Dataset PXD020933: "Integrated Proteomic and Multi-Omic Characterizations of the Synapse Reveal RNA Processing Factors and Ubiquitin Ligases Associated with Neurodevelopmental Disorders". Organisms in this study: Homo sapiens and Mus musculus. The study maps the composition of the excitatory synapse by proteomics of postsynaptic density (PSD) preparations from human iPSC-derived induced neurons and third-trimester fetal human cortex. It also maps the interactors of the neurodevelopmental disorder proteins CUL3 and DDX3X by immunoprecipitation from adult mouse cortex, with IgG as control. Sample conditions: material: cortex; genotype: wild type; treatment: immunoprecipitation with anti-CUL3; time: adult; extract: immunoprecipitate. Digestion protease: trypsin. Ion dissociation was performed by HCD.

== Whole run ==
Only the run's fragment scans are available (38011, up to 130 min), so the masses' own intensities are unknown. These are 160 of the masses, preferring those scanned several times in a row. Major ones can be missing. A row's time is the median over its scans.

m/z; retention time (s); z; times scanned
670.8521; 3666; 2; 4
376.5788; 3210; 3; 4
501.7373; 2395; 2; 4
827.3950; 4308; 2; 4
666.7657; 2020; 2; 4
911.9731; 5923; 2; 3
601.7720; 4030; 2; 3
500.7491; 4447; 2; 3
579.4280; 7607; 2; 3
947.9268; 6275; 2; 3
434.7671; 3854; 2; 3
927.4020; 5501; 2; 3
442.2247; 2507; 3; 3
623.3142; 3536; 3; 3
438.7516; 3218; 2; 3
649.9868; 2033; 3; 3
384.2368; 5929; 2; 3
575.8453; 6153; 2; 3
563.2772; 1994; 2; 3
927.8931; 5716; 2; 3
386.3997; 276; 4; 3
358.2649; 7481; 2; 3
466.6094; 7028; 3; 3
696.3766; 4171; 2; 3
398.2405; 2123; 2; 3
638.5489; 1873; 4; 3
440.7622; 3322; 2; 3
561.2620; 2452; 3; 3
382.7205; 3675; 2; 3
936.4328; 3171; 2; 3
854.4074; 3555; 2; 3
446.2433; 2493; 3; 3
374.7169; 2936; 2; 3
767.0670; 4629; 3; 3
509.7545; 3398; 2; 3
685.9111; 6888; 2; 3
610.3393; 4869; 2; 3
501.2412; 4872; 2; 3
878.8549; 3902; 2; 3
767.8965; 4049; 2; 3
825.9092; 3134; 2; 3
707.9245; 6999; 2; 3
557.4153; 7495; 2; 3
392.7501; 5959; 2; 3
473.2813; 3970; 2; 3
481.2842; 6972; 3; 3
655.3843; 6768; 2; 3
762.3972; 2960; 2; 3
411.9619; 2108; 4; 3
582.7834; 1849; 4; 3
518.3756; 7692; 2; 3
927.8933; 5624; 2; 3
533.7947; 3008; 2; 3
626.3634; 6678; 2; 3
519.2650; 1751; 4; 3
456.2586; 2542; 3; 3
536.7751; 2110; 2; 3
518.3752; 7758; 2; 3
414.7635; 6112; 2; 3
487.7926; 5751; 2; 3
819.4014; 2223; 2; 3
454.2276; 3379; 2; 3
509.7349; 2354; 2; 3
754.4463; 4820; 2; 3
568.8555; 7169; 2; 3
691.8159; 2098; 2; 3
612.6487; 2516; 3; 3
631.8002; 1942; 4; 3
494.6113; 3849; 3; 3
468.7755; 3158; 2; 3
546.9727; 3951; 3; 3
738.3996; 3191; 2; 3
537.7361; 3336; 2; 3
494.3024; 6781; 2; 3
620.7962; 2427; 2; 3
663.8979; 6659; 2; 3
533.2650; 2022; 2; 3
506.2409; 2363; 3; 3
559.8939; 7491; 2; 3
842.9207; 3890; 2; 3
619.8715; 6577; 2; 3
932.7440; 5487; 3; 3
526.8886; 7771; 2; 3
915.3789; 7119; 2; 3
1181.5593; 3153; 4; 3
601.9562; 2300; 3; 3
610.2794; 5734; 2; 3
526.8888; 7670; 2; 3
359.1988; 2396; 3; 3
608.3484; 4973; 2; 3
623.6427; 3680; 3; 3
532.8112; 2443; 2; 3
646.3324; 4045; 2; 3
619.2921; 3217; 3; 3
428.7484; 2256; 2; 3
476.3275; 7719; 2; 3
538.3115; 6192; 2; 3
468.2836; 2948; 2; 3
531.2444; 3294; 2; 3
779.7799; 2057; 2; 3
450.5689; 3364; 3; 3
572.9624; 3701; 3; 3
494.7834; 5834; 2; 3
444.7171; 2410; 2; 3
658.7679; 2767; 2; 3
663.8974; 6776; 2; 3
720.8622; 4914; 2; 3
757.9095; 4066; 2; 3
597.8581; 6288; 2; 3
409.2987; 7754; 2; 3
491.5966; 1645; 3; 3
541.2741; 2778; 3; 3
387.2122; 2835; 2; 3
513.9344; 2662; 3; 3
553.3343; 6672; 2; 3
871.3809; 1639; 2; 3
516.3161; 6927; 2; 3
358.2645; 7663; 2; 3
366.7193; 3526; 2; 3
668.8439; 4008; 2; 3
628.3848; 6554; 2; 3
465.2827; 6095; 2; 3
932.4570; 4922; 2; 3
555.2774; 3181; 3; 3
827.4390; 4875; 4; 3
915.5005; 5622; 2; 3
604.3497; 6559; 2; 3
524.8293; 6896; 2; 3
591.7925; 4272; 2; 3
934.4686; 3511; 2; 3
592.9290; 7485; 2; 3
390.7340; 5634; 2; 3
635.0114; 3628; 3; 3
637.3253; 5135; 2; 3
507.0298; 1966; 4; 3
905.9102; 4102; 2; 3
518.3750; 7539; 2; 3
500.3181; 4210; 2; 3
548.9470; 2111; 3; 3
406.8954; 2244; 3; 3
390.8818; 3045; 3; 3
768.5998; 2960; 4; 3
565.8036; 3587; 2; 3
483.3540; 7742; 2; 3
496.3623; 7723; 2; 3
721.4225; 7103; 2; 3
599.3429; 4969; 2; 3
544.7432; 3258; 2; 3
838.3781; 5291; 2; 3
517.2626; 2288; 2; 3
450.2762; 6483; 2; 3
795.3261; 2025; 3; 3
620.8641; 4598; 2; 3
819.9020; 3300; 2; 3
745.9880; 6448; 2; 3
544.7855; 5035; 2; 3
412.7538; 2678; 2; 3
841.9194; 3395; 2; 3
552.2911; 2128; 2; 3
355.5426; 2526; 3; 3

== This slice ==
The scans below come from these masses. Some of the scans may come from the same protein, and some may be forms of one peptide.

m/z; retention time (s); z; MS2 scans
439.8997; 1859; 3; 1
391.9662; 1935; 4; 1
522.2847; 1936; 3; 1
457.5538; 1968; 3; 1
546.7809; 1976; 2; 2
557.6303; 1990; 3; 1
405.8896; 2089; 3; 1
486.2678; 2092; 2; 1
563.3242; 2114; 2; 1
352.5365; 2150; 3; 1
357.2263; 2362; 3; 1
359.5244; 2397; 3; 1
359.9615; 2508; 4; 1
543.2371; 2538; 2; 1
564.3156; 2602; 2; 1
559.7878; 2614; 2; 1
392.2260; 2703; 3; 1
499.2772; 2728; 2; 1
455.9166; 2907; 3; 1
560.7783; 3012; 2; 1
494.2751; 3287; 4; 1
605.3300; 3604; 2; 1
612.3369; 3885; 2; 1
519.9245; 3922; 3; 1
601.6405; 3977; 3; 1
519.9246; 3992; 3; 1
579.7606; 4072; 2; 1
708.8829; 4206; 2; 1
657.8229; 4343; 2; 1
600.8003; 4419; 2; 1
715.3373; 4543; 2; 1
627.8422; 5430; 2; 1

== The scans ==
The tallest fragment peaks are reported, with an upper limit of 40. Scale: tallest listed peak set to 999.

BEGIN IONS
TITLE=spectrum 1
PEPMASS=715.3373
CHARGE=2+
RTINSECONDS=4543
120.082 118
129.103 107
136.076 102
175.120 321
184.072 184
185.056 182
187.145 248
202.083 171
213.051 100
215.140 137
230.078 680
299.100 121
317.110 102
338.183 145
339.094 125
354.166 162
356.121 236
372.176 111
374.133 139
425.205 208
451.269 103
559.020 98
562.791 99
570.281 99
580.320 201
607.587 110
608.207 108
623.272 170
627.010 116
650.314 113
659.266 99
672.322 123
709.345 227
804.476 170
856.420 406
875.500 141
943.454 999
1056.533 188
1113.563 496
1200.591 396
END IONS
Assignment: N[Deamidated]NSGLSFEELYR (80%); alternatively NN[Deamidated]SGLSFEELYR (20%)
These differ only in where the modification sits.
Fragment assignments (top candidate): 943.45 [y7], 230.08 [b2], 1113.56 [y9], 856.42 [y6], 1200.59 [y10], 175.12 [y1], 356.12 [b4-H2O], 709.35 [y5], 1056.53 [y8], 202.08 [a2], 354.17 [int. EEL-H2O], 338.18 [y2], 374.13 [b4], 299.10 [b3-H2O], 120.08 [immonium F], 372.18 [int. EEL], 451.27 [y3], 317.11 [b3], 136.08 [immonium Y], 213.05 [b2-NH3]

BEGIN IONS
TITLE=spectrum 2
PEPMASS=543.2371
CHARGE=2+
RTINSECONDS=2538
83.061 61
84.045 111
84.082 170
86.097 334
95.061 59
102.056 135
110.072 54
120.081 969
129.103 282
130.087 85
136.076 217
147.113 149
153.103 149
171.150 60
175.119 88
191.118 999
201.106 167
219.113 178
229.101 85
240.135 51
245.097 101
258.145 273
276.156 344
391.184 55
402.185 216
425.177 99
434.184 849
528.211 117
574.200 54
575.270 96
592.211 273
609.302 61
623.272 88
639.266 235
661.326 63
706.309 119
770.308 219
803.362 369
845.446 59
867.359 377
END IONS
Assignment: AFPMTM[Oxidation]DEK (60%); alternatively AFPM[Oxidation]TMDEK (40%)
These differ only in where the modification sits.
Fragment assignments (top candidate): 191.12 [a2], 120.08 [immonium F], 434.18 [y7^2], 867.36 [y7], 803.36 [y7-CH4SO], 276.16 [y2], 129.10 [y1-H2O], 258.15 [y2-H2O], 592.21 [int. PMTM[Oxidation]D], 639.27 [y5], 770.31 [y6], 402.19 [y7-CH4SO^2], 219.11 [b2], 84.08 [immonium K-NH3], 201.11 [int. PM-CO], 147.11 [y1], 102.06 [immonium E], 706.31 [y6-CH4SO], 84.05 [immonium E-H2O], 425.18 [y7-H2O^2], 575.27 [y5-CH4SO], 130.09 [y1-NH3], 229.10 [int. PM], 391.18 [y3]

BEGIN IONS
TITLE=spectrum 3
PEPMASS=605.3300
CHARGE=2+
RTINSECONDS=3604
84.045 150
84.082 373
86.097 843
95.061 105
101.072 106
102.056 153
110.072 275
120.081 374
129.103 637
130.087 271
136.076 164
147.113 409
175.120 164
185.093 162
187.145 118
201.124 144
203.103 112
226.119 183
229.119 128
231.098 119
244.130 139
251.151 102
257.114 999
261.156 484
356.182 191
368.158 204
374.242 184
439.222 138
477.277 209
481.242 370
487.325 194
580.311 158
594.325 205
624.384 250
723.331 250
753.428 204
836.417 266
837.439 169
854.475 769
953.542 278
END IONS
Assignment: [Formyl]-EVVTEHLINK (90%)
Fragment assignments: 257.11 [b2], 86.10 [immonium L/I], 854.48 [y7], 129.10 [y1-H2O], 261.16 [y2], 147.11 [y1], 84.08 [immonium K-NH3], 481.24 [int. TEHL], 953.54 [y8], 110.07 [immonium H], 130.09 [y1-NH3], 836.42 [b7], 624.38 [y5], 723.33 [b6], 477.28 [y8^2], 368.16 [int. TEH], 753.43 [y6], 487.33 [y4], 356.18 [b3], 374.24 [y3], 102.06 [immonium E], 84.05 [immonium E-H2O], 201.12 [int. VT], 244.13 [y2-NH3], 439.22 [b4-H2O], 229.12 [a2], 231.10 [int. TE], 203.10 [int. TE-CO], 251.15 [int. HL]

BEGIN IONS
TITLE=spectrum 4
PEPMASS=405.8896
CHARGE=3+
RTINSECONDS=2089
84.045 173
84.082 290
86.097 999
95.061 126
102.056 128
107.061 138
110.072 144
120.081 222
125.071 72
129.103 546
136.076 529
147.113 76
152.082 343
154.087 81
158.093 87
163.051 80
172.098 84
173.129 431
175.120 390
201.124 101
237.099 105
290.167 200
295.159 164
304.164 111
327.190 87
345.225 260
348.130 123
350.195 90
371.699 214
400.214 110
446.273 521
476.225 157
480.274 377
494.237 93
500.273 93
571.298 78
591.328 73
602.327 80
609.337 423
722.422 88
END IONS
Assignment: [Acetyl]-HGEKLYTGLR (80%); alternatively other (20%)
Fragment assignments: 86.10 [immonium L/I], 136.08 [immonium Y], 446.27 [y4], 609.34 [y5], 175.12 [y1], 152.08 [a1], 84.08 [immonium K-NH3], 345.23 [y3], 84.05 [immonium E-H2O], 295.16 [b5-H2O^2], 476.23 [b4-H2O], 110.07 [immonium H], 102.06 [immonium E], 348.13 [b3-H2O], 304.16 [b5^2], 400.21 [parent-NH3^3], 237.10 [b2], 494.24 [b4], 722.42 [y6], 158.09 [y1-NH3], 327.19 [y8^3], 591.33 [y5-H2O]

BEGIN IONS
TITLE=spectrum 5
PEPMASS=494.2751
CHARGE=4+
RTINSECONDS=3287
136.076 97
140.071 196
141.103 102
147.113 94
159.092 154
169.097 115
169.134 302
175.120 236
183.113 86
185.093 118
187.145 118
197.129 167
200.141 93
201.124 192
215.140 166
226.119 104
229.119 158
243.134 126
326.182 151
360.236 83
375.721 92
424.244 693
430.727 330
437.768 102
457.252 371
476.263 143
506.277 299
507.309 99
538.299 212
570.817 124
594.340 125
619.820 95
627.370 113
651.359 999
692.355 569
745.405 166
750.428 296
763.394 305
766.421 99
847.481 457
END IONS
Assignment: ETLEQAKVEVPVGSFKGR (90%)
Fragment assignments: 651.36 [y6], 424.24 [y8^2], 847.48 [y8], 169.13 [int. VP-CO], 750.43 [y7], 175.12 [y1], 538.30 [y10^2], 201.12 [int. VE-CO], 197.13 [int. VP], 215.14 [int. TL], 229.12 [int. VE], 326.18 [y6^2], 243.13 [int. LE], 594.34 [y5], 187.15 [int. TL-CO], 507.31 [y4], 200.14 [int. AK], 375.72 [y7^2], 360.24 [y3]

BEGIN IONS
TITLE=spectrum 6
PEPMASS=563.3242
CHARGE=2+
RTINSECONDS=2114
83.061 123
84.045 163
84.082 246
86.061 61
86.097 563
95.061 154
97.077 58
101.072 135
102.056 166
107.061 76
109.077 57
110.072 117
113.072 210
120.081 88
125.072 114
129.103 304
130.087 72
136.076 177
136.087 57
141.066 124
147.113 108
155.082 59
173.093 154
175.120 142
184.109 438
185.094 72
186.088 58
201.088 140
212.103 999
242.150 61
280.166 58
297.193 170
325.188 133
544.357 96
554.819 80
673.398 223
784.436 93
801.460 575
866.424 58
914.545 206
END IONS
Assignment: [Delta:H(2)C(2)]-NAIQEIQRK (85%); alternatively other (15%)
Fragment assignments: 212.10 [b2], 801.46 [y6], 86.10 [immonium L/I], 184.11 [a2], 129.10 [y1-H2O], 84.08 [immonium K-NH3], 673.40 [y5], 113.07 [a1], 914.55 [y7], 297.19 [a3], 102.06 [immonium E], 84.05 [immonium E-H2O], 101.07 [immonium Q], 325.19 [b3], 141.07 [b1], 147.11 [y1], 544.36 [y4], 784.44 [y6-NH3], 130.09 [y1-NH3], 242.15 [int. IQ]

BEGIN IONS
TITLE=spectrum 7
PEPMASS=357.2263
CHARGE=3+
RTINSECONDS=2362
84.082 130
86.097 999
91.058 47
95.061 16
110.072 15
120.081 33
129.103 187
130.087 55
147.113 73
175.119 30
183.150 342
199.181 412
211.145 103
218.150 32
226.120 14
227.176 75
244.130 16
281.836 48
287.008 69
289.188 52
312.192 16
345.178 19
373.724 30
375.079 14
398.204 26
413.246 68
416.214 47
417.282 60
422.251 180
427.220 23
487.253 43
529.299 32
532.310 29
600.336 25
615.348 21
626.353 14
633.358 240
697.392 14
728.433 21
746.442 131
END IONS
Assignment: LLPLTDKAAK (99%)
Fragment assignments: 86.10 [immonium L/I], 199.18 [a2], 183.15 [int. LP-CO], 633.36 [y6], 129.10 [y1-H2O], 422.25 [y8^2], 746.44 [y7], 84.08 [immonium K-NH3], 211.15 [int. LP], 227.18 [b2], 147.11 [y1], 413.25 [y8-H2O^2], 417.28 [y4], 130.09 [y1-NH3], 289.19 [y3], 281.84 [y8^3], 416.21 [int. TDKA], 218.15 [y2], 373.72 [y7^2], 532.31 [y5], 427.22 [int. PLTD], 728.43 [y7-H2O], 615.35 [y6-H2O], 345.18 [int. TDK], 244.13 [int. DK], 312.19 [int. PLT], 626.35 [int. PLTDKA]

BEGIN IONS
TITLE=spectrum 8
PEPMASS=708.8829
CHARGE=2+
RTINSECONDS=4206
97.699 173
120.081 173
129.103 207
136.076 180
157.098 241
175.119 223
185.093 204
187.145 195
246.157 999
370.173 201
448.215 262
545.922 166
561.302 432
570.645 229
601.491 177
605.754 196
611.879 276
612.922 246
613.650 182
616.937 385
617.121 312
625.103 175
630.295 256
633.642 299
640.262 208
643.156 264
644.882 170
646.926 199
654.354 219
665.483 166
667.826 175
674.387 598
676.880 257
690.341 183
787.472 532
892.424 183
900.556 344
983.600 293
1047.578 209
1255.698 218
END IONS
Assignment: PSGQM[Oxidation]LLLLSDAR (99%)
Fragment assignments: 246.16 [y2], 674.39 [y6], 787.47 [y7], 561.30 [y5], 900.56 [y8], 448.22 [y4], 676.88 [parent-CH4SO^2], 630.30 [b6], 157.10 [a2], 175.12 [y1], 1255.70 [y12-CH4SO], 185.09 [b2], 370.17 [b4]

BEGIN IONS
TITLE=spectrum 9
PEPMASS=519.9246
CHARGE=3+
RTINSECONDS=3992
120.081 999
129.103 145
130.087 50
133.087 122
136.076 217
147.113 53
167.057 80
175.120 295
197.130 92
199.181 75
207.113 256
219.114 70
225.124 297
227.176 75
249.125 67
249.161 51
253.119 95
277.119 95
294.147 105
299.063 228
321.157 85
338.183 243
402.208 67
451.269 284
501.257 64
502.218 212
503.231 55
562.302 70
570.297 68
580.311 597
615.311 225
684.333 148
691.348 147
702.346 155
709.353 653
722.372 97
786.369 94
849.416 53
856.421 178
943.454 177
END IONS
Assignment: KN[Deamidated]NSGLSFEELYR (55%); alternatively KNN[Deamidated]SGLSFEELYR (40%)
These differ only in where the modification sits.
Fragment assignments (top candidate): 120.08 [immonium F], 709.35 [y5], 580.31 [y4], 175.12 [y1], 451.27 [y3], 338.18 [y2], 615.31 [b6], 136.08 [immonium Y], 856.42 [y6], 943.45 [y7], 702.35 [b7], 684.33 [b7-H2O], 691.35 [y5-H2O], 277.12 [int. FE], 321.16 [y2-NH3], 562.30 [y4-H2O], 249.13 [int. FE-CO], 849.42 [b8]

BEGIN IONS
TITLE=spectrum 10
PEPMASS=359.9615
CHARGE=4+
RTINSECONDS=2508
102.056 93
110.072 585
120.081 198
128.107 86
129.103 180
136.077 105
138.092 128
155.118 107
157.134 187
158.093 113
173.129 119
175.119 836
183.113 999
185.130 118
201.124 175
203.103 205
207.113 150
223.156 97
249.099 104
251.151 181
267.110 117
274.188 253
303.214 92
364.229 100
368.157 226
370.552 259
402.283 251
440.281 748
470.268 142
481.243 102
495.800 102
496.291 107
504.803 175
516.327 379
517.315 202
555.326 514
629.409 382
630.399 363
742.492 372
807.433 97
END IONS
Assignment: EVVTEHLINKVR (99%)
Fragment assignments: 175.12 [y1], 440.28 [y7^2], 110.07 [immonium H], 555.33 [y9^2], 629.41 [y5], 516.33 [y4], 742.49 [y6], 370.55 [y9^3], 274.19 [y2], 402.28 [y3], 368.16 [int. TEH], 251.15 [int. HL], 504.80 [y8^2], 201.12 [a2], 267.11 [int. EH], 158.09 [y1-NH3], 496.29 [y8-NH3^2], 249.10 [int. EH-H2O], 481.24 [int. TEHL], 495.80 [y8-H2O^2], 223.16 [int. HL-CO], 102.06 [a1]

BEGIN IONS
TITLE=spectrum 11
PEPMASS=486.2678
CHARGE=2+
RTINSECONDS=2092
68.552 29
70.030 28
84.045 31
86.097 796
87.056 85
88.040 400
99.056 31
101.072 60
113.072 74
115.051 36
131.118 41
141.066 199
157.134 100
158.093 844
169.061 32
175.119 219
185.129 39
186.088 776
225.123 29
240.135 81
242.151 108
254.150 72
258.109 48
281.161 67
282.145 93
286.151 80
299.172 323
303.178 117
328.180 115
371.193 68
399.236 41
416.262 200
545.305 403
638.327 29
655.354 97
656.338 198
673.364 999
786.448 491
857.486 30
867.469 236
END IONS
Assignment: NAIQEIQR (99%)
Fragment assignments: 673.36 [y5], 158.09 [a2], 86.10 [immonium L/I], 186.09 [b2], 786.45 [y6], 545.31 [y4], 299.17 [b3], 175.12 [y1], 416.26 [y3], 656.34 [y5-NH3], 303.18 [y2], 328.18 [y5-H2O^2], 242.15 [int. IQ], 157.13 [int. AI-CO], 655.35 [y5-H2O], 282.15 [b3-NH3], 87.06 [a1], 286.15 [y2-NH3], 371.19 [int. IQE], 281.16 [b3-H2O], 101.07 [immonium Q], 258.11 [int. QE], 399.24 [y3-NH3], 185.13 [int. AI], 169.06 [b2-NH3], 84.05 [immonium E-H2O], 857.49 [y7]

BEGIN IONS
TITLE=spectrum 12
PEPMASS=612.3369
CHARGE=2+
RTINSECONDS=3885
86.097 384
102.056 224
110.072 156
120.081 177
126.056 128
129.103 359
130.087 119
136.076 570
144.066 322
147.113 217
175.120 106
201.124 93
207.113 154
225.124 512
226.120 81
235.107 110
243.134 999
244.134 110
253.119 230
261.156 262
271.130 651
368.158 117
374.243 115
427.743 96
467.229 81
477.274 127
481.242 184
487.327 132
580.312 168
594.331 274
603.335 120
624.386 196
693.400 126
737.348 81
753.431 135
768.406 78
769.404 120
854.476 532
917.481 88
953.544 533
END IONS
Relative to scan 3, the neutral mass is about 14.01 Da heavier. Recurring here: that scan's y2, y3, y4, y5, y6, y7, y8 and y8^2. Shifted by that mass: that scan's b2 to 271.13, b6 to 737.35.
Assignment: [Acetyl]-EVVTEHLINK (65%); alternatively other (35%)
Fragment assignments: 243.13 [a2], 271.13 [b2], 953.54 [y8], 854.48 [y7], 86.10 [immonium L/I], 129.10 [y1-H2O], 144.07 [a1], 261.16 [y2], 253.12 [b2-H2O], 102.06 [immonium E], 147.11 [y1], 624.39 [y5], 481.24 [int. TEHL], 110.07 [immonium H], 753.43 [y6], 487.33 [y4], 477.27 [y8^2], 603.34 [parent-H2O^2], 130.09 [y1-NH3], 368.16 [int. TEH], 374.24 [y3], 427.74 [y7^2], 201.12 [int. VT], 737.35 [b6], 467.23 [int. VTEH]

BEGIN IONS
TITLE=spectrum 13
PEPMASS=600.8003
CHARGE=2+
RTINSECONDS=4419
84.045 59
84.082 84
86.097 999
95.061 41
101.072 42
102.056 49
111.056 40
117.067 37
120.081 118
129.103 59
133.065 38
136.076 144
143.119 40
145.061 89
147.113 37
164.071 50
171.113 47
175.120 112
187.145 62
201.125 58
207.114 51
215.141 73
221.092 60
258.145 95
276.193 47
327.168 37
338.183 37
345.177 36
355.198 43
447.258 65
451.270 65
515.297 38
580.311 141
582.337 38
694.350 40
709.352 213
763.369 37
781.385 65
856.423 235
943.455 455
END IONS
Assignment: SGLSFEELYR (99%)
Fragment assignments: 86.10 [immonium L/I], 943.46 [y7], 856.42 [y6], 709.35 [y5], 136.08 [immonium Y], 580.31 [y4], 120.08 [immonium F], 175.12 [y1], 258.15 [b3], 145.06 [b2], 451.27 [y3], 84.05 [immonium E-H2O], 201.13 [int. LS], 102.06 [immonium E], 171.11 [int. GL], 143.12 [int. GL-CO], 117.07 [a2], 338.18 [y2], 327.17 [b4-H2O], 345.18 [b4]

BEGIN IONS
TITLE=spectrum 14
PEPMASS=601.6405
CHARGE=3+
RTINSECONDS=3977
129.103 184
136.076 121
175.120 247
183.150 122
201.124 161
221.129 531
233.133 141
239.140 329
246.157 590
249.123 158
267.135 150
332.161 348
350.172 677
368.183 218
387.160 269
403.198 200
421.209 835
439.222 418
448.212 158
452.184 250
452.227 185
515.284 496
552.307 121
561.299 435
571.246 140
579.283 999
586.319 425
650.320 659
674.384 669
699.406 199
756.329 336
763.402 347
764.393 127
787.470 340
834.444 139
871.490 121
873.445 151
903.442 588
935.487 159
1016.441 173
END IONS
Relative to scan 8, this peptide measures about 386.15 Da heavier. The peaks in common include scan 8's y1, y2, y4, y5, y6 and y7. Shifted by that mass: scan 8's b2 to 571.25 (b5 here), b4 to 756.33 (b7 here), b6 to 1016.44 (b9 here).
Assignment: RDDPSGQM[Oxidation]LLLLSDAR (99%)
Fragment assignments: 674.38 [y6], 246.16 [y2], 515.28 [y9-H2O^2], 561.30 [y5], 787.47 [y7], 756.33 [b7], 387.16 [b3], 452.18 [b8^2], 175.12 [y1], 1016.44 [b9], 448.21 [y4], 571.25 [b5]

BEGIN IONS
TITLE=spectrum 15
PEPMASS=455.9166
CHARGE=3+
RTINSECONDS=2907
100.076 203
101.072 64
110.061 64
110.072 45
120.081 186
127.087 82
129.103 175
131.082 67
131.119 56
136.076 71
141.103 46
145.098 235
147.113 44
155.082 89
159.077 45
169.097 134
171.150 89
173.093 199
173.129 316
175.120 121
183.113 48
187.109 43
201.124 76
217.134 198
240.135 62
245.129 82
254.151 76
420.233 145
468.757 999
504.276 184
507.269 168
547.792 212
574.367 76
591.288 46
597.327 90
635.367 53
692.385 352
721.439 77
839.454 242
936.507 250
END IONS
Assignment: ATVSAPFGKFQGR (99%)
Fragment assignments: 468.76 [y8^2], 692.39 [y6], 173.13 [int. TV-CO], 936.51 [y8], 839.45 [y7], 145.10 [a2], 547.79 [y10^2], 173.09 [b2], 217.13 [int. PF-CO], 120.08 [immonium F], 504.28 [y9^2], 507.27 [y4], 420.23 [y7^2], 169.10 [int. AP], 175.12 [y1], 597.33 [y11^2], 155.08 [b2-H2O], 245.13 [int. PF], 254.15 [b3-H2O], 201.12 [int. TV], 131.08 [int. SA-CO], 101.07 [immonium Q], 635.37 [y5], 183.11 [int. TV-H2O], 141.10 [int. AP-CO], 159.08 [int. SA], 187.11 [int. VS]

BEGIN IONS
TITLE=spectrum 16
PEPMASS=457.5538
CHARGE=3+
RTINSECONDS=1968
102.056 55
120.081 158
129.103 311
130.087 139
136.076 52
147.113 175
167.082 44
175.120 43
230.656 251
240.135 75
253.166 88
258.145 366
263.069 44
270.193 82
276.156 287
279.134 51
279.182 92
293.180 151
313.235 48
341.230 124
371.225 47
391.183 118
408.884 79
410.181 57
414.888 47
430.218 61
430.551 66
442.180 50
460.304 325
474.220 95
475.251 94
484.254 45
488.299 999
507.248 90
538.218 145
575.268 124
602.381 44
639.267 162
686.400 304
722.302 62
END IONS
Assignment: IRAFPM[Oxidation]TM[Oxidation]DEK (99%)
Fragment assignments: 488.30 [b4], 258.15 [y2-H2O], 460.30 [a4], 129.10 [y1-H2O], 276.16 [y2], 147.11 [y1], 639.27 [y5], 120.08 [immonium F], 293.18 [b5^2], 538.22 [y4], 130.09 [y1-NH3], 341.23 [b3], 575.27 [y5-CH4SO], 391.18 [y3], 474.22 [y4-CH4SO], 253.17 [b2-NH3], 270.19 [b2], 722.30 [y6-CH4SO], 410.18 [y7-CH4SO^2], 102.06 [immonium E], 442.18 [y7^2], 313.24 [a3], 263.07 [int. M[Oxidation]D]

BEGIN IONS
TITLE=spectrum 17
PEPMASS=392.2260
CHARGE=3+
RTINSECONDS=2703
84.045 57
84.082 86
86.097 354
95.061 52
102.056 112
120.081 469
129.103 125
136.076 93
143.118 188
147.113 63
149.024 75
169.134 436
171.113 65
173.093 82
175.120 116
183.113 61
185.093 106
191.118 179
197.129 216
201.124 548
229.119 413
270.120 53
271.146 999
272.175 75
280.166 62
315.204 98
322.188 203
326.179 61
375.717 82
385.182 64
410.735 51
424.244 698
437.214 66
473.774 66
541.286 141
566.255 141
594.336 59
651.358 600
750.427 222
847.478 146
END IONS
Against scan 5, this peptide measures about 799.42 Da lighter. Shared peaks include scan 5's y1, y5, y6, y6^2, y7, y7^2, y8 and y8^2.
Assignment: VEVPVGSFKGR (99%)
Fragment assignments: 424.24 [y8^2], 651.36 [y6], 201.12 [a2], 120.08 [immonium F], 169.13 [int. VP-CO], 229.12 [b2], 750.43 [y7], 197.13 [int. VP], 847.48 [y8], 175.12 [y1], 102.06 [immonium E], 84.08 [immonium K-NH3], 375.72 [y7^2], 473.77 [y9^2], 326.18 [y6^2], 594.34 [y5], 84.05 [immonium E-H2O]

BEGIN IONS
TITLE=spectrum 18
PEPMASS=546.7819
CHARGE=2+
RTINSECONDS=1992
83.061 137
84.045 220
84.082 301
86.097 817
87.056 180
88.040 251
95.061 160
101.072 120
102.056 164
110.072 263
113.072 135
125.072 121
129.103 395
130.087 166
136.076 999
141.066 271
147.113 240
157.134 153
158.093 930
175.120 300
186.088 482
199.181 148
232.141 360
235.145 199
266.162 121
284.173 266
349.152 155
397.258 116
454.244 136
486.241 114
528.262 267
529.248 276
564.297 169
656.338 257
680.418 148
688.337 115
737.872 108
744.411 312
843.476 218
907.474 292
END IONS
Assignment: NAYTM[Oxidation]VLHK (99%)
Fragment assignments: 136.08 [immonium Y], 158.09 [a2], 86.10 [immonium L/I], 186.09 [b2], 129.10 [y1-H2O], 744.41 [y6], 84.08 [immonium K-NH3], 907.47 [y7], 284.17 [y2], 110.07 [immonium H], 147.11 [y1], 843.48 [y7-CH4SO], 87.06 [a1], 130.09 [y1-NH3], 349.15 [b3], 454.24 [y7^2], 266.16 [y2-H2O], 397.26 [y3]

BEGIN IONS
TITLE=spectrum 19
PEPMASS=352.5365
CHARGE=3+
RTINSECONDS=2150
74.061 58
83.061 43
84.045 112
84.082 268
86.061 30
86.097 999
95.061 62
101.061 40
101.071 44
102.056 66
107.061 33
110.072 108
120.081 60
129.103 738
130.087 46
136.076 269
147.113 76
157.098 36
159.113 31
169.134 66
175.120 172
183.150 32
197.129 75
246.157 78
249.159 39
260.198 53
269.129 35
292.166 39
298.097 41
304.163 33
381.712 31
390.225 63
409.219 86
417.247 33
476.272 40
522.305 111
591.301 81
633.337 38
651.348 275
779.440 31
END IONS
Assignment: LYKELYAR (99%)
Fragment assignments: 86.10 [immonium L/I], 651.35 [y5], 136.08 [immonium Y], 84.08 [immonium K-NH3], 175.12 [y1], 84.05 [immonium E-H2O], 522.31 [y4], 409.22 [y3], 246.16 [y2], 102.06 [immonium E], 390.23 [y6^2], 249.16 [a2], 292.17 [int. YK], 633.34 [y5-H2O], 779.44 [y6], 381.71 [y6-NH3^2]

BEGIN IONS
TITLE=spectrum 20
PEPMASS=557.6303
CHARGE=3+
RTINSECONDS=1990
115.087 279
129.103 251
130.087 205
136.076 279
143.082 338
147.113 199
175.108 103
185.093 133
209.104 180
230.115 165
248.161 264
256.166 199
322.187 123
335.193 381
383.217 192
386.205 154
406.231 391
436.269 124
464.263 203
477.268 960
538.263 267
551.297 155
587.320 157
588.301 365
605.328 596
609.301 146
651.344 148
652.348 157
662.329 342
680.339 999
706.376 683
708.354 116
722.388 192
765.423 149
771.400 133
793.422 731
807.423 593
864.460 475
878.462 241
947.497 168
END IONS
Assignment: AALAHSEIATTQAASTK (99%)
Fragment assignments: 680.34 [b7], 477.27 [y5], 793.42 [b8], 706.38 [y7], 605.33 [y6], 807.42 [y8], 864.46 [b9], 406.23 [y4], 335.19 [y3], 588.30 [y6-NH3], 662.33 [b7-H2O], 143.08 [b2], 115.09 [a2], 248.16 [y2], 129.10 [y1-H2O], 878.46 [y9], 130.09 [y1-NH3], 464.26 [b5], 147.11 [y1], 256.17 [b3], 209.10 [int. AH], 947.50 [b10-H2O], 230.12 [int. TQ], 587.32 [y6-H2O], 652.35 [a7], 551.30 [b6], 765.42 [a8], 436.27 [a5], 322.19 [int. LAH]

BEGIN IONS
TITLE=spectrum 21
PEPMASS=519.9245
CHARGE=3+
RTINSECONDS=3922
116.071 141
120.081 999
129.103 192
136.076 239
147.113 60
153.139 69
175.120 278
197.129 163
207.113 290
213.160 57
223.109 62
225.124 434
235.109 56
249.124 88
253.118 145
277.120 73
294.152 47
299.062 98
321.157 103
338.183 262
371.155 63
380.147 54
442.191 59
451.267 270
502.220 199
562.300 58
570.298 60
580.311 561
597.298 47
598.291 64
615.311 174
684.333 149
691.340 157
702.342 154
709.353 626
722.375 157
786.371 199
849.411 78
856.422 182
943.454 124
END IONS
Relative to scan 13, the neutral mass is about 357.17 Da heavier. Shared peaks include scan 13's y1, y2, y3, y4, y5, y6 and y7. Moved by the same mass: that scan's b3 to 615.31 (b6 here), b4 to 702.34 (b7 here).
Assignment: KN[Deamidated]NSGLSFEELYR (60%); alternatively KNN[Deamidated]SGLSFEELYR (35%)
These differ only in where the modification sits.
Fragment assignments (top candidate): 120.08 [immonium F], 709.35 [y5], 580.31 [y4], 207.11 [int. SF-CO], 175.12 [y1], 451.27 [y3], 338.18 [y2], 136.08 [immonium Y], 856.42 [y6], 615.31 [b6], 691.34 [y5-H2O], 702.34 [b7], 684.33 [b7-H2O], 943.45 [y7], 321.16 [y2-NH3], 249.12 [int. FE-CO], 849.41 [b8], 277.12 [int. FE], 598.29 [b6-NH3], 223.11 [b4^2], 562.30 [y4-H2O], 235.11 [int. SF], 597.30 [b6-H2O]

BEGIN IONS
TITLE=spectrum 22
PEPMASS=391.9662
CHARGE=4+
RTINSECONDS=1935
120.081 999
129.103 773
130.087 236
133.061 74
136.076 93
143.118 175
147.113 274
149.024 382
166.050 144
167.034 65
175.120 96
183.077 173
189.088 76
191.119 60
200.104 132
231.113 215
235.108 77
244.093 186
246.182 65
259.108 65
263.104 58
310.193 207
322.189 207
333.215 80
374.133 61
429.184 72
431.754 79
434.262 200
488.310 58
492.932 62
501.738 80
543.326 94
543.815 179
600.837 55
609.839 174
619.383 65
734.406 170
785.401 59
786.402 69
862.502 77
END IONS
Assignment: AQFDQLKDGKTSVK (99%)
Fragment assignments: 120.08 [immonium F], 129.10 [y1-H2O], 147.11 [y1], 130.09 [y1-NH3], 310.19 [y6^2], 434.26 [y4], 244.09 [int. DQ], 543.82 [y10-NH3^2], 609.84 [y11^2], 183.08 [b2-NH3], 734.41 [y7], 200.10 [b2], 543.33 [y10-H2O^2], 333.22 [y3], 431.75 [y8^2], 235.11 [int. FD-CO], 862.50 [y8], 189.09 [int. TS], 619.38 [y6], 246.18 [y2], 263.10 [int. FD], 600.84 [y11-H2O^2]

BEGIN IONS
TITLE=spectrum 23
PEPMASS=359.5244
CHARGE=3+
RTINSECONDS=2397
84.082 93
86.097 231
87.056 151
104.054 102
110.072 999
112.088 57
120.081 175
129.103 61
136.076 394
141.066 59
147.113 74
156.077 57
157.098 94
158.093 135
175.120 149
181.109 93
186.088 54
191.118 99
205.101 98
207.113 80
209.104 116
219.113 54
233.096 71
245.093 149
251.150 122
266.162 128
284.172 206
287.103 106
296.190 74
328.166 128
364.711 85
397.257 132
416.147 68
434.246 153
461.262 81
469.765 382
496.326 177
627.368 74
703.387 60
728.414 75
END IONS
Against scan 18, the neutral mass is about 16.00 Da lighter. Shared peaks include that scan's b2, y1, y2 and y3. Shifted by that mass: scan 18's y6 to 728.41.
Assignment: NAYTMVLHK (99%)
Fragment assignments: 110.07 [immonium H], 136.08 [immonium Y], 86.10 [immonium L/I], 284.17 [y2], 496.33 [y4], 87.06 [a1], 158.09 [a2], 397.26 [y3], 266.16 [y2-H2O], 251.15 [int. LH], 104.05 [immonium M], 205.10 [int. TM-CO], 84.08 [immonium K-NH3], 364.71 [y6^2], 728.41 [y6], 147.11 [y1], 627.37 [y5], 233.10 [int. TM], 129.10 [y1-H2O], 186.09 [b2]

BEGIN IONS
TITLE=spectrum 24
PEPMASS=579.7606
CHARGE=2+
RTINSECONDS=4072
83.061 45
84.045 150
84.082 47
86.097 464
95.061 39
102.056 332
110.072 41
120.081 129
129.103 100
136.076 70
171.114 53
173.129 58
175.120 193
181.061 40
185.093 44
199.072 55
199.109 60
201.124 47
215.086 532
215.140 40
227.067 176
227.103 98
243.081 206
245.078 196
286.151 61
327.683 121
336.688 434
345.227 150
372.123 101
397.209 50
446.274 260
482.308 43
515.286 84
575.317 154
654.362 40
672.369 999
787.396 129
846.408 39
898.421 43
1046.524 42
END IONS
Assignment: C[Pyro-carbamidomethyl]VEDPETGLR (75%); alternatively other (25%)
Fragment assignments: 672.37 [y6], 215.09 [a2], 86.10 [immonium L/I], 336.69 [y6^2], 102.06 [immonium E], 446.27 [y4], 243.08 [b2], 245.08 [int. ED], 175.12 [y1], 227.07 [int. ED-H2O], 575.32 [y5], 345.23 [y3], 84.05 [immonium E-H2O], 787.40 [y7], 327.68 [y6-H2O^2], 372.12 [b3], 227.10 [int. PE], 199.11 [int. PE-CO], 171.11 [int. GL], 898.42 [y8-H2O], 654.36 [y6-H2O]

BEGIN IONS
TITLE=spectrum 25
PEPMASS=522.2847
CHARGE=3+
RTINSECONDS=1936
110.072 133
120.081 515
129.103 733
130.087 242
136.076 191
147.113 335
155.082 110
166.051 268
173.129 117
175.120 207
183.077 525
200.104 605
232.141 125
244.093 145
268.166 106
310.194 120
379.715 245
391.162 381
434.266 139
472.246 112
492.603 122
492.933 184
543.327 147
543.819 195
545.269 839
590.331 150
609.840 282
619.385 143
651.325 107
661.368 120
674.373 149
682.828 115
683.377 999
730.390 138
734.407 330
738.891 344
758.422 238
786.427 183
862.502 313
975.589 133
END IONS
Same neutral mass as scan 22, at another charge and at about the same time. Shared peaks include that scan's b2, y1, y4, y6, y6^2, y7, y8 and y11^2.
Assignment: AQFDQLKDGKTSVK (99%)
Fragment assignments: 683.38 [y12^2], 129.10 [y1-H2O], 200.10 [b2], 183.08 [b2-NH3], 120.08 [immonium F], 391.16 [int. QFD], 738.89 [y13-NH3^2], 147.11 [y1], 734.41 [y7], 862.50 [y8], 609.84 [y11^2], 130.09 [y1-NH3], 543.82 [y10-NH3^2], 674.37 [y12-H2O^2], 543.33 [y10-H2O^2], 244.09 [int. DQ], 619.39 [y6], 434.27 [y4], 975.59 [y9], 310.19 [y6^2], 651.33 [b12-H2O^2]

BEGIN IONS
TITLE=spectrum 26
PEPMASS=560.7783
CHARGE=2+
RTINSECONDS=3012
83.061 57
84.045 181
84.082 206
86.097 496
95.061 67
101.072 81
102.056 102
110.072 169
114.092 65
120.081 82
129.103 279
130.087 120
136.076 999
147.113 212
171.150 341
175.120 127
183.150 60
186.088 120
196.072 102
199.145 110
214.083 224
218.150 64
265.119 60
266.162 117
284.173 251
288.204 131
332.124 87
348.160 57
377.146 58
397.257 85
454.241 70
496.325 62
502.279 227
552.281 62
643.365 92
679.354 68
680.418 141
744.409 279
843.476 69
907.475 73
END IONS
Relative to scan 18, the neutral mass is about 27.99 Da heavier. Recurring here: scan 18's y1, y2, y3, y6, y7 and y7^2. Moved by the same mass: that scan's b2 to 214.08, b3 to 377.15.
Assignment: [Formyl]-NAYTM[Oxidation]VLHK (85%); alternatively other (15%)
Fragment assignments: 136.08 [immonium Y], 86.10 [immonium L/I], 129.10 [y1-H2O], 744.41 [y6], 284.17 [y2], 214.08 [b2], 147.11 [y1], 84.08 [immonium K-NH3], 110.07 [immonium H], 186.09 [a2], 130.09 [y1-NH3], 266.16 [y2-H2O], 196.07 [b2-H2O], 643.37 [y5], 397.26 [y3], 907.48 [y7], 454.24 [y7^2], 843.48 [y7-CH4SO], 496.33 [y4], 265.12 [int. YT], 377.15 [b3], 348.16 [int. TM[Oxidation]V]

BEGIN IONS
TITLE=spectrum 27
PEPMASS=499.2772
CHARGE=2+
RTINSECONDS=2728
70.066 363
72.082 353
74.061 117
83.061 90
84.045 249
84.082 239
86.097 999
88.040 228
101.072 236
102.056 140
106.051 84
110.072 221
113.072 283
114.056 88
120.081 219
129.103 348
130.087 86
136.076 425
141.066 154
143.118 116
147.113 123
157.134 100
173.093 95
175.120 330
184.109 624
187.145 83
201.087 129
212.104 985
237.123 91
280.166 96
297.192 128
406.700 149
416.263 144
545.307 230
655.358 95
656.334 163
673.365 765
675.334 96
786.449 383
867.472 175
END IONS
Against scan 11, this peptide measures about 26.02 Da heavier. Recurring here: that scan's y1, y3, y4, y5 and y6. Shifted by that mass: scan 11's b2 to 212.10.
Assignment: [Delta:H(2)C(2)]-NAIQEIQR (85%); alternatively other (15%)
Fragment assignments: 86.10 [immonium L/I], 212.10 [b2], 673.37 [y5], 184.11 [a2], 786.45 [y6], 175.12 [y1], 113.07 [a1], 84.05 [immonium E-H2O], 101.07 [immonium Q], 545.31 [y4], 656.33 [y5-NH3], 141.07 [b1], 416.26 [y3], 102.06 [immonium E], 297.19 [a3], 655.36 [y5-H2O]

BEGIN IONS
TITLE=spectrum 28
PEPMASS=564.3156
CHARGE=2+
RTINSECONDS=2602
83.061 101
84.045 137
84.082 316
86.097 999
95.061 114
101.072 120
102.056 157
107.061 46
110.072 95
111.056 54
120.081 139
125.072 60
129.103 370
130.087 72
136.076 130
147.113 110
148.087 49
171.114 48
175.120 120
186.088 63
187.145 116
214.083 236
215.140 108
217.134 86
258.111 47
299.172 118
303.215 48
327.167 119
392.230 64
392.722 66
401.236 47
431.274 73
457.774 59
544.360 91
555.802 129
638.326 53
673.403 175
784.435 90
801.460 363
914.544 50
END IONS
Compared with scan 6, the neutral mass is about 1.98 Da heavier. Shared peaks include that scan's y1, y4, y5, y6 and y7. Moved by the same mass: that scan's b2 to 214.08, b3 to 327.17.
Assignment: [Formyl]-NAIQEIQRK (85%); alternatively other (15%)
Fragment assignments: 86.10 [immonium L/I], 129.10 [y1-H2O], 801.46 [y6], 84.08 [immonium K-NH3], 214.08 [b2], 673.40 [y5], 102.06 [immonium E], 84.05 [immonium E-H2O], 555.80 [parent-NH3^2], 101.07 [immonium Q], 327.17 [b3], 299.17 [a3], 147.11 [y1], 544.36 [y4], 784.44 [y6-NH3], 431.27 [y3], 130.09 [y1-NH3], 392.72 [y6-NH3^2], 392.23 [y6-H2O^2], 186.09 [a2], 457.77 [y7^2], 914.54 [y7], 303.22 [y2], 401.24 [y6^2], 258.11 [int. QE]

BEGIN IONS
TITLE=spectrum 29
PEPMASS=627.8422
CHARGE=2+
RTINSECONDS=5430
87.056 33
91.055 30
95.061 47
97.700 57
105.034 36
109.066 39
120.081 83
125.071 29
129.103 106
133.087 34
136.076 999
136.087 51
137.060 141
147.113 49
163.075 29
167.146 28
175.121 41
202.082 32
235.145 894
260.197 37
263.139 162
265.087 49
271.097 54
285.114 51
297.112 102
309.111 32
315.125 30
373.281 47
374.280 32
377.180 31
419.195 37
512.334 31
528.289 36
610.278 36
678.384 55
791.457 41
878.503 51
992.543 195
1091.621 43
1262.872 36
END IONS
Assignment: YVNSIW[Trp->Kynurenin]DLLK (90%)
Fragment assignments: 136.08 [immonium Y], 235.15 [a2], 992.54 [y8], 263.14 [b2], 129.10 [y1-H2O], 678.38 [y5], 878.50 [y7], 147.11 [y1], 373.28 [y3], 1091.62 [y9], 419.20 [int. IW[Trp->Kynurenin]D], 260.20 [y2], 87.06 [immonium N], 202.08 [int. NS], 377.18 [b3]

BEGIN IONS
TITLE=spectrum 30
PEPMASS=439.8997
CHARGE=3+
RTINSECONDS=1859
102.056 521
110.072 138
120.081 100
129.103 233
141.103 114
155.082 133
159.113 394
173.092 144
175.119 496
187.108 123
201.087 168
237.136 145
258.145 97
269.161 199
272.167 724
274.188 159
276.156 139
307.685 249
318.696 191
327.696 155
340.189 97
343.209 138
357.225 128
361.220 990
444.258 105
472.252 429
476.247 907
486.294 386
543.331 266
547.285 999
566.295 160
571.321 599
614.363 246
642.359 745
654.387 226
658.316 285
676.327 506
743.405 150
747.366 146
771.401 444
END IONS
Assignment: SVREVAEADSVR (99%)
Fragment assignments: 547.29 [y5], 361.22 [y3], 476.25 [y4], 642.36 [b6], 571.32 [b5], 102.06 [immonium E], 676.33 [y6], 175.12 [y1], 771.40 [b7], 472.25 [b4], 159.11 [a2], 658.32 [y6-H2O], 614.36 [a6], 201.09 [int. AE], 566.30 [y10^2], 274.19 [y2], 743.41 [a7], 747.37 [y7], 173.09 [int. AE-CO], 343.21 [b3], 187.11 [b2], 444.26 [a4]

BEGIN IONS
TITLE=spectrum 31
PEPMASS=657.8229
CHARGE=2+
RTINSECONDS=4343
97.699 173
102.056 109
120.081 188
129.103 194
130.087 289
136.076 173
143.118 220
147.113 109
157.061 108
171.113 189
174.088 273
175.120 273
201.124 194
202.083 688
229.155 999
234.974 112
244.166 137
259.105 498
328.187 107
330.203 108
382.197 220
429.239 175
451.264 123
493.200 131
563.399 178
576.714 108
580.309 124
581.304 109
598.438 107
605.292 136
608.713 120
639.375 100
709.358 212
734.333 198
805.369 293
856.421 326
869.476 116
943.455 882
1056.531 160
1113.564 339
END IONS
Against scan 13, this peptide measures about 114.05 Da heavier. Shared peaks include scan 13's y1, y3, y4, y5, y6 and y7. Shifted by that mass: scan 13's b2 to 259.11 (b3 here).
Assignment: NSGLSFEELYR (99%)
Fragment assignments: 943.46 [y7], 202.08 [b2], 259.11 [b3], 1113.56 [y9], 856.42 [y6], 174.09 [a2], 175.12 [y1], 143.12 [int. GL-CO], 709.36 [y5], 201.12 [int. LS], 171.11 [int. GL], 120.08 [immonium F], 136.08 [immonium Y], 1056.53 [y8], 580.31 [y4], 451.26 [y3], 102.06 [immonium E]

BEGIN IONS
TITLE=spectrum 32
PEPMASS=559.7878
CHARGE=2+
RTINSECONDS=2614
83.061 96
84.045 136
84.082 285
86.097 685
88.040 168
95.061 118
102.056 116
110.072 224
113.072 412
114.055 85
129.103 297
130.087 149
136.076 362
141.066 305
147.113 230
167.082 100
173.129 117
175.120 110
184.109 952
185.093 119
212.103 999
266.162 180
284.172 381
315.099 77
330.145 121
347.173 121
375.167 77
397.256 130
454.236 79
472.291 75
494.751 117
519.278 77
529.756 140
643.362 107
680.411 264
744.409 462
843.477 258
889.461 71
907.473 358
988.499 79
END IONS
Against scan 18, this peptide measures about 26.01 Da heavier. Shared peaks include that scan's y1, y2, y3, y6, y7 and y7^2. Moved by the same mass: scan 18's b2 to 212.10, b3 to 375.17.
Assignment: [Delta:H(2)C(2)]-NAYTM[Oxidation]VLHK (85%); alternatively other (15%)
Fragment assignments: 212.10 [b2], 184.11 [a2], 86.10 [immonium L/I], 744.41 [y6], 113.07 [a1], 284.17 [y2], 136.08 [immonium Y], 907.47 [y7], 141.07 [b1], 129.10 [y1-H2O], 84.08 [immonium K-NH3], 680.41 [y6-CH4SO], 843.48 [y7-CH4SO], 147.11 [y1], 110.07 [immonium H], 266.16 [y2-H2O], 130.09 [y1-NH3], 397.26 [y3], 347.17 [a3], 643.36 [y5], 454.24 [y7^2], 375.17 [b3], 889.46 [y7-H2O]

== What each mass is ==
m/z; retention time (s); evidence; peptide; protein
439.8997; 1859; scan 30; SVREVAEADSVR; Plec
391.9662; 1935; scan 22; AQFDQLKDGKTSVK; Plec
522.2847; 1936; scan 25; AQFDQLKDGKTSVK; Plec
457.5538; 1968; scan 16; IRAFPM[Oxidation]TM[Oxidation]DEK; Cul3
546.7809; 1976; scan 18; NAYTM[Oxidation]VLHK; Cul3
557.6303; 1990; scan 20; AALAHSEIATTQAASTK; Plec
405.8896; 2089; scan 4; [Acetyl]-HGEKLYTGLR (uncertain); Cul3, if the peptide is right
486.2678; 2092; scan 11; NAIQEIQR; Cul3
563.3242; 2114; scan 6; [Delta:H(2)C(2)]-NAIQEIQRK; Cul3
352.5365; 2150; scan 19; LYKELYAR; Arhgef2
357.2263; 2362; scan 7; LLPLTDKAAK; Plec
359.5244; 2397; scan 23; NAYTMVLHK; Cul3
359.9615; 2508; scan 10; EVVTEHLINKVR; Cul3
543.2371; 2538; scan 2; AFPMTM[Oxidation]DEK (site uncertain); Cul3
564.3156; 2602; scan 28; [Formyl]-NAIQEIQRK; Cul3
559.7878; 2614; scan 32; [Delta:H(2)C(2)]-NAYTM[Oxidation]VLHK; Cul3
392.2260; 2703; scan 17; VEVPVGSFKGR; Plec
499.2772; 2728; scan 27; [Delta:H(2)C(2)]-NAIQEIQR; Cul3
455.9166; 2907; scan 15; ATVSAPFGKFQGR; Plec
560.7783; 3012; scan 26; [Formyl]-NAYTM[Oxidation]VLHK; Cul3
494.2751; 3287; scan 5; ETLEQAKVEVPVGSFKGR; Plec
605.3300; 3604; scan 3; [Formyl]-EVVTEHLINK; Cul3
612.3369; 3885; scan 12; [Acetyl]-EVVTEHLINK (uncertain); Cul3, if the peptide is right
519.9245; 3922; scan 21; KN[Deamidated]NSGLSFEELYR (site uncertain); Cul3
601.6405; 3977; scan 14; RDDPSGQM[Oxidation]LLLLSDAR; Plec
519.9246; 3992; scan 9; KN[Deamidated]NSGLSFEELYR (site uncertain); Cul3
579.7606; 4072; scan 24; C[Pyro-carbamidomethyl]VEDPETGLR (uncertain); Plec, if the peptide is right
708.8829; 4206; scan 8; PSGQM[Oxidation]LLLLSDAR; Plec
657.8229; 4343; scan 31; NSGLSFEELYR; Cul3
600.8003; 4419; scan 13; SGLSFEELYR; Cul3
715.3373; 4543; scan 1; N[Deamidated]NSGLSFEELYR (site uncertain); Cul3
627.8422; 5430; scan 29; YVNSIW[Trp->Kynurenin]DLLK; Cul3

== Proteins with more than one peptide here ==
- Scans 1, 2, 3, 6, 9, 10, 11, 13, 16, 18, 21, 23, 26, 27, 28, 29, 31 and 32: 12 peptides of Cullin-3 (Cul3, Q9JLV5). These scans cover residues 18-68 and 79-90 of its 768 residues. Scans 4 and 12 may belong here too.
- Scans 5, 7, 8, 14, 15, 17, 20, 22, 25 and 30: 9 peptides of Plectin (Plec, Q9QXS1). These scans cover residues 2752-2768, 3025-3034, 3052-3064, 3150-3161, 3376-3393, 3470-3483 and 4010-4025 of its 4691 residues. Scan 24 may belong here too.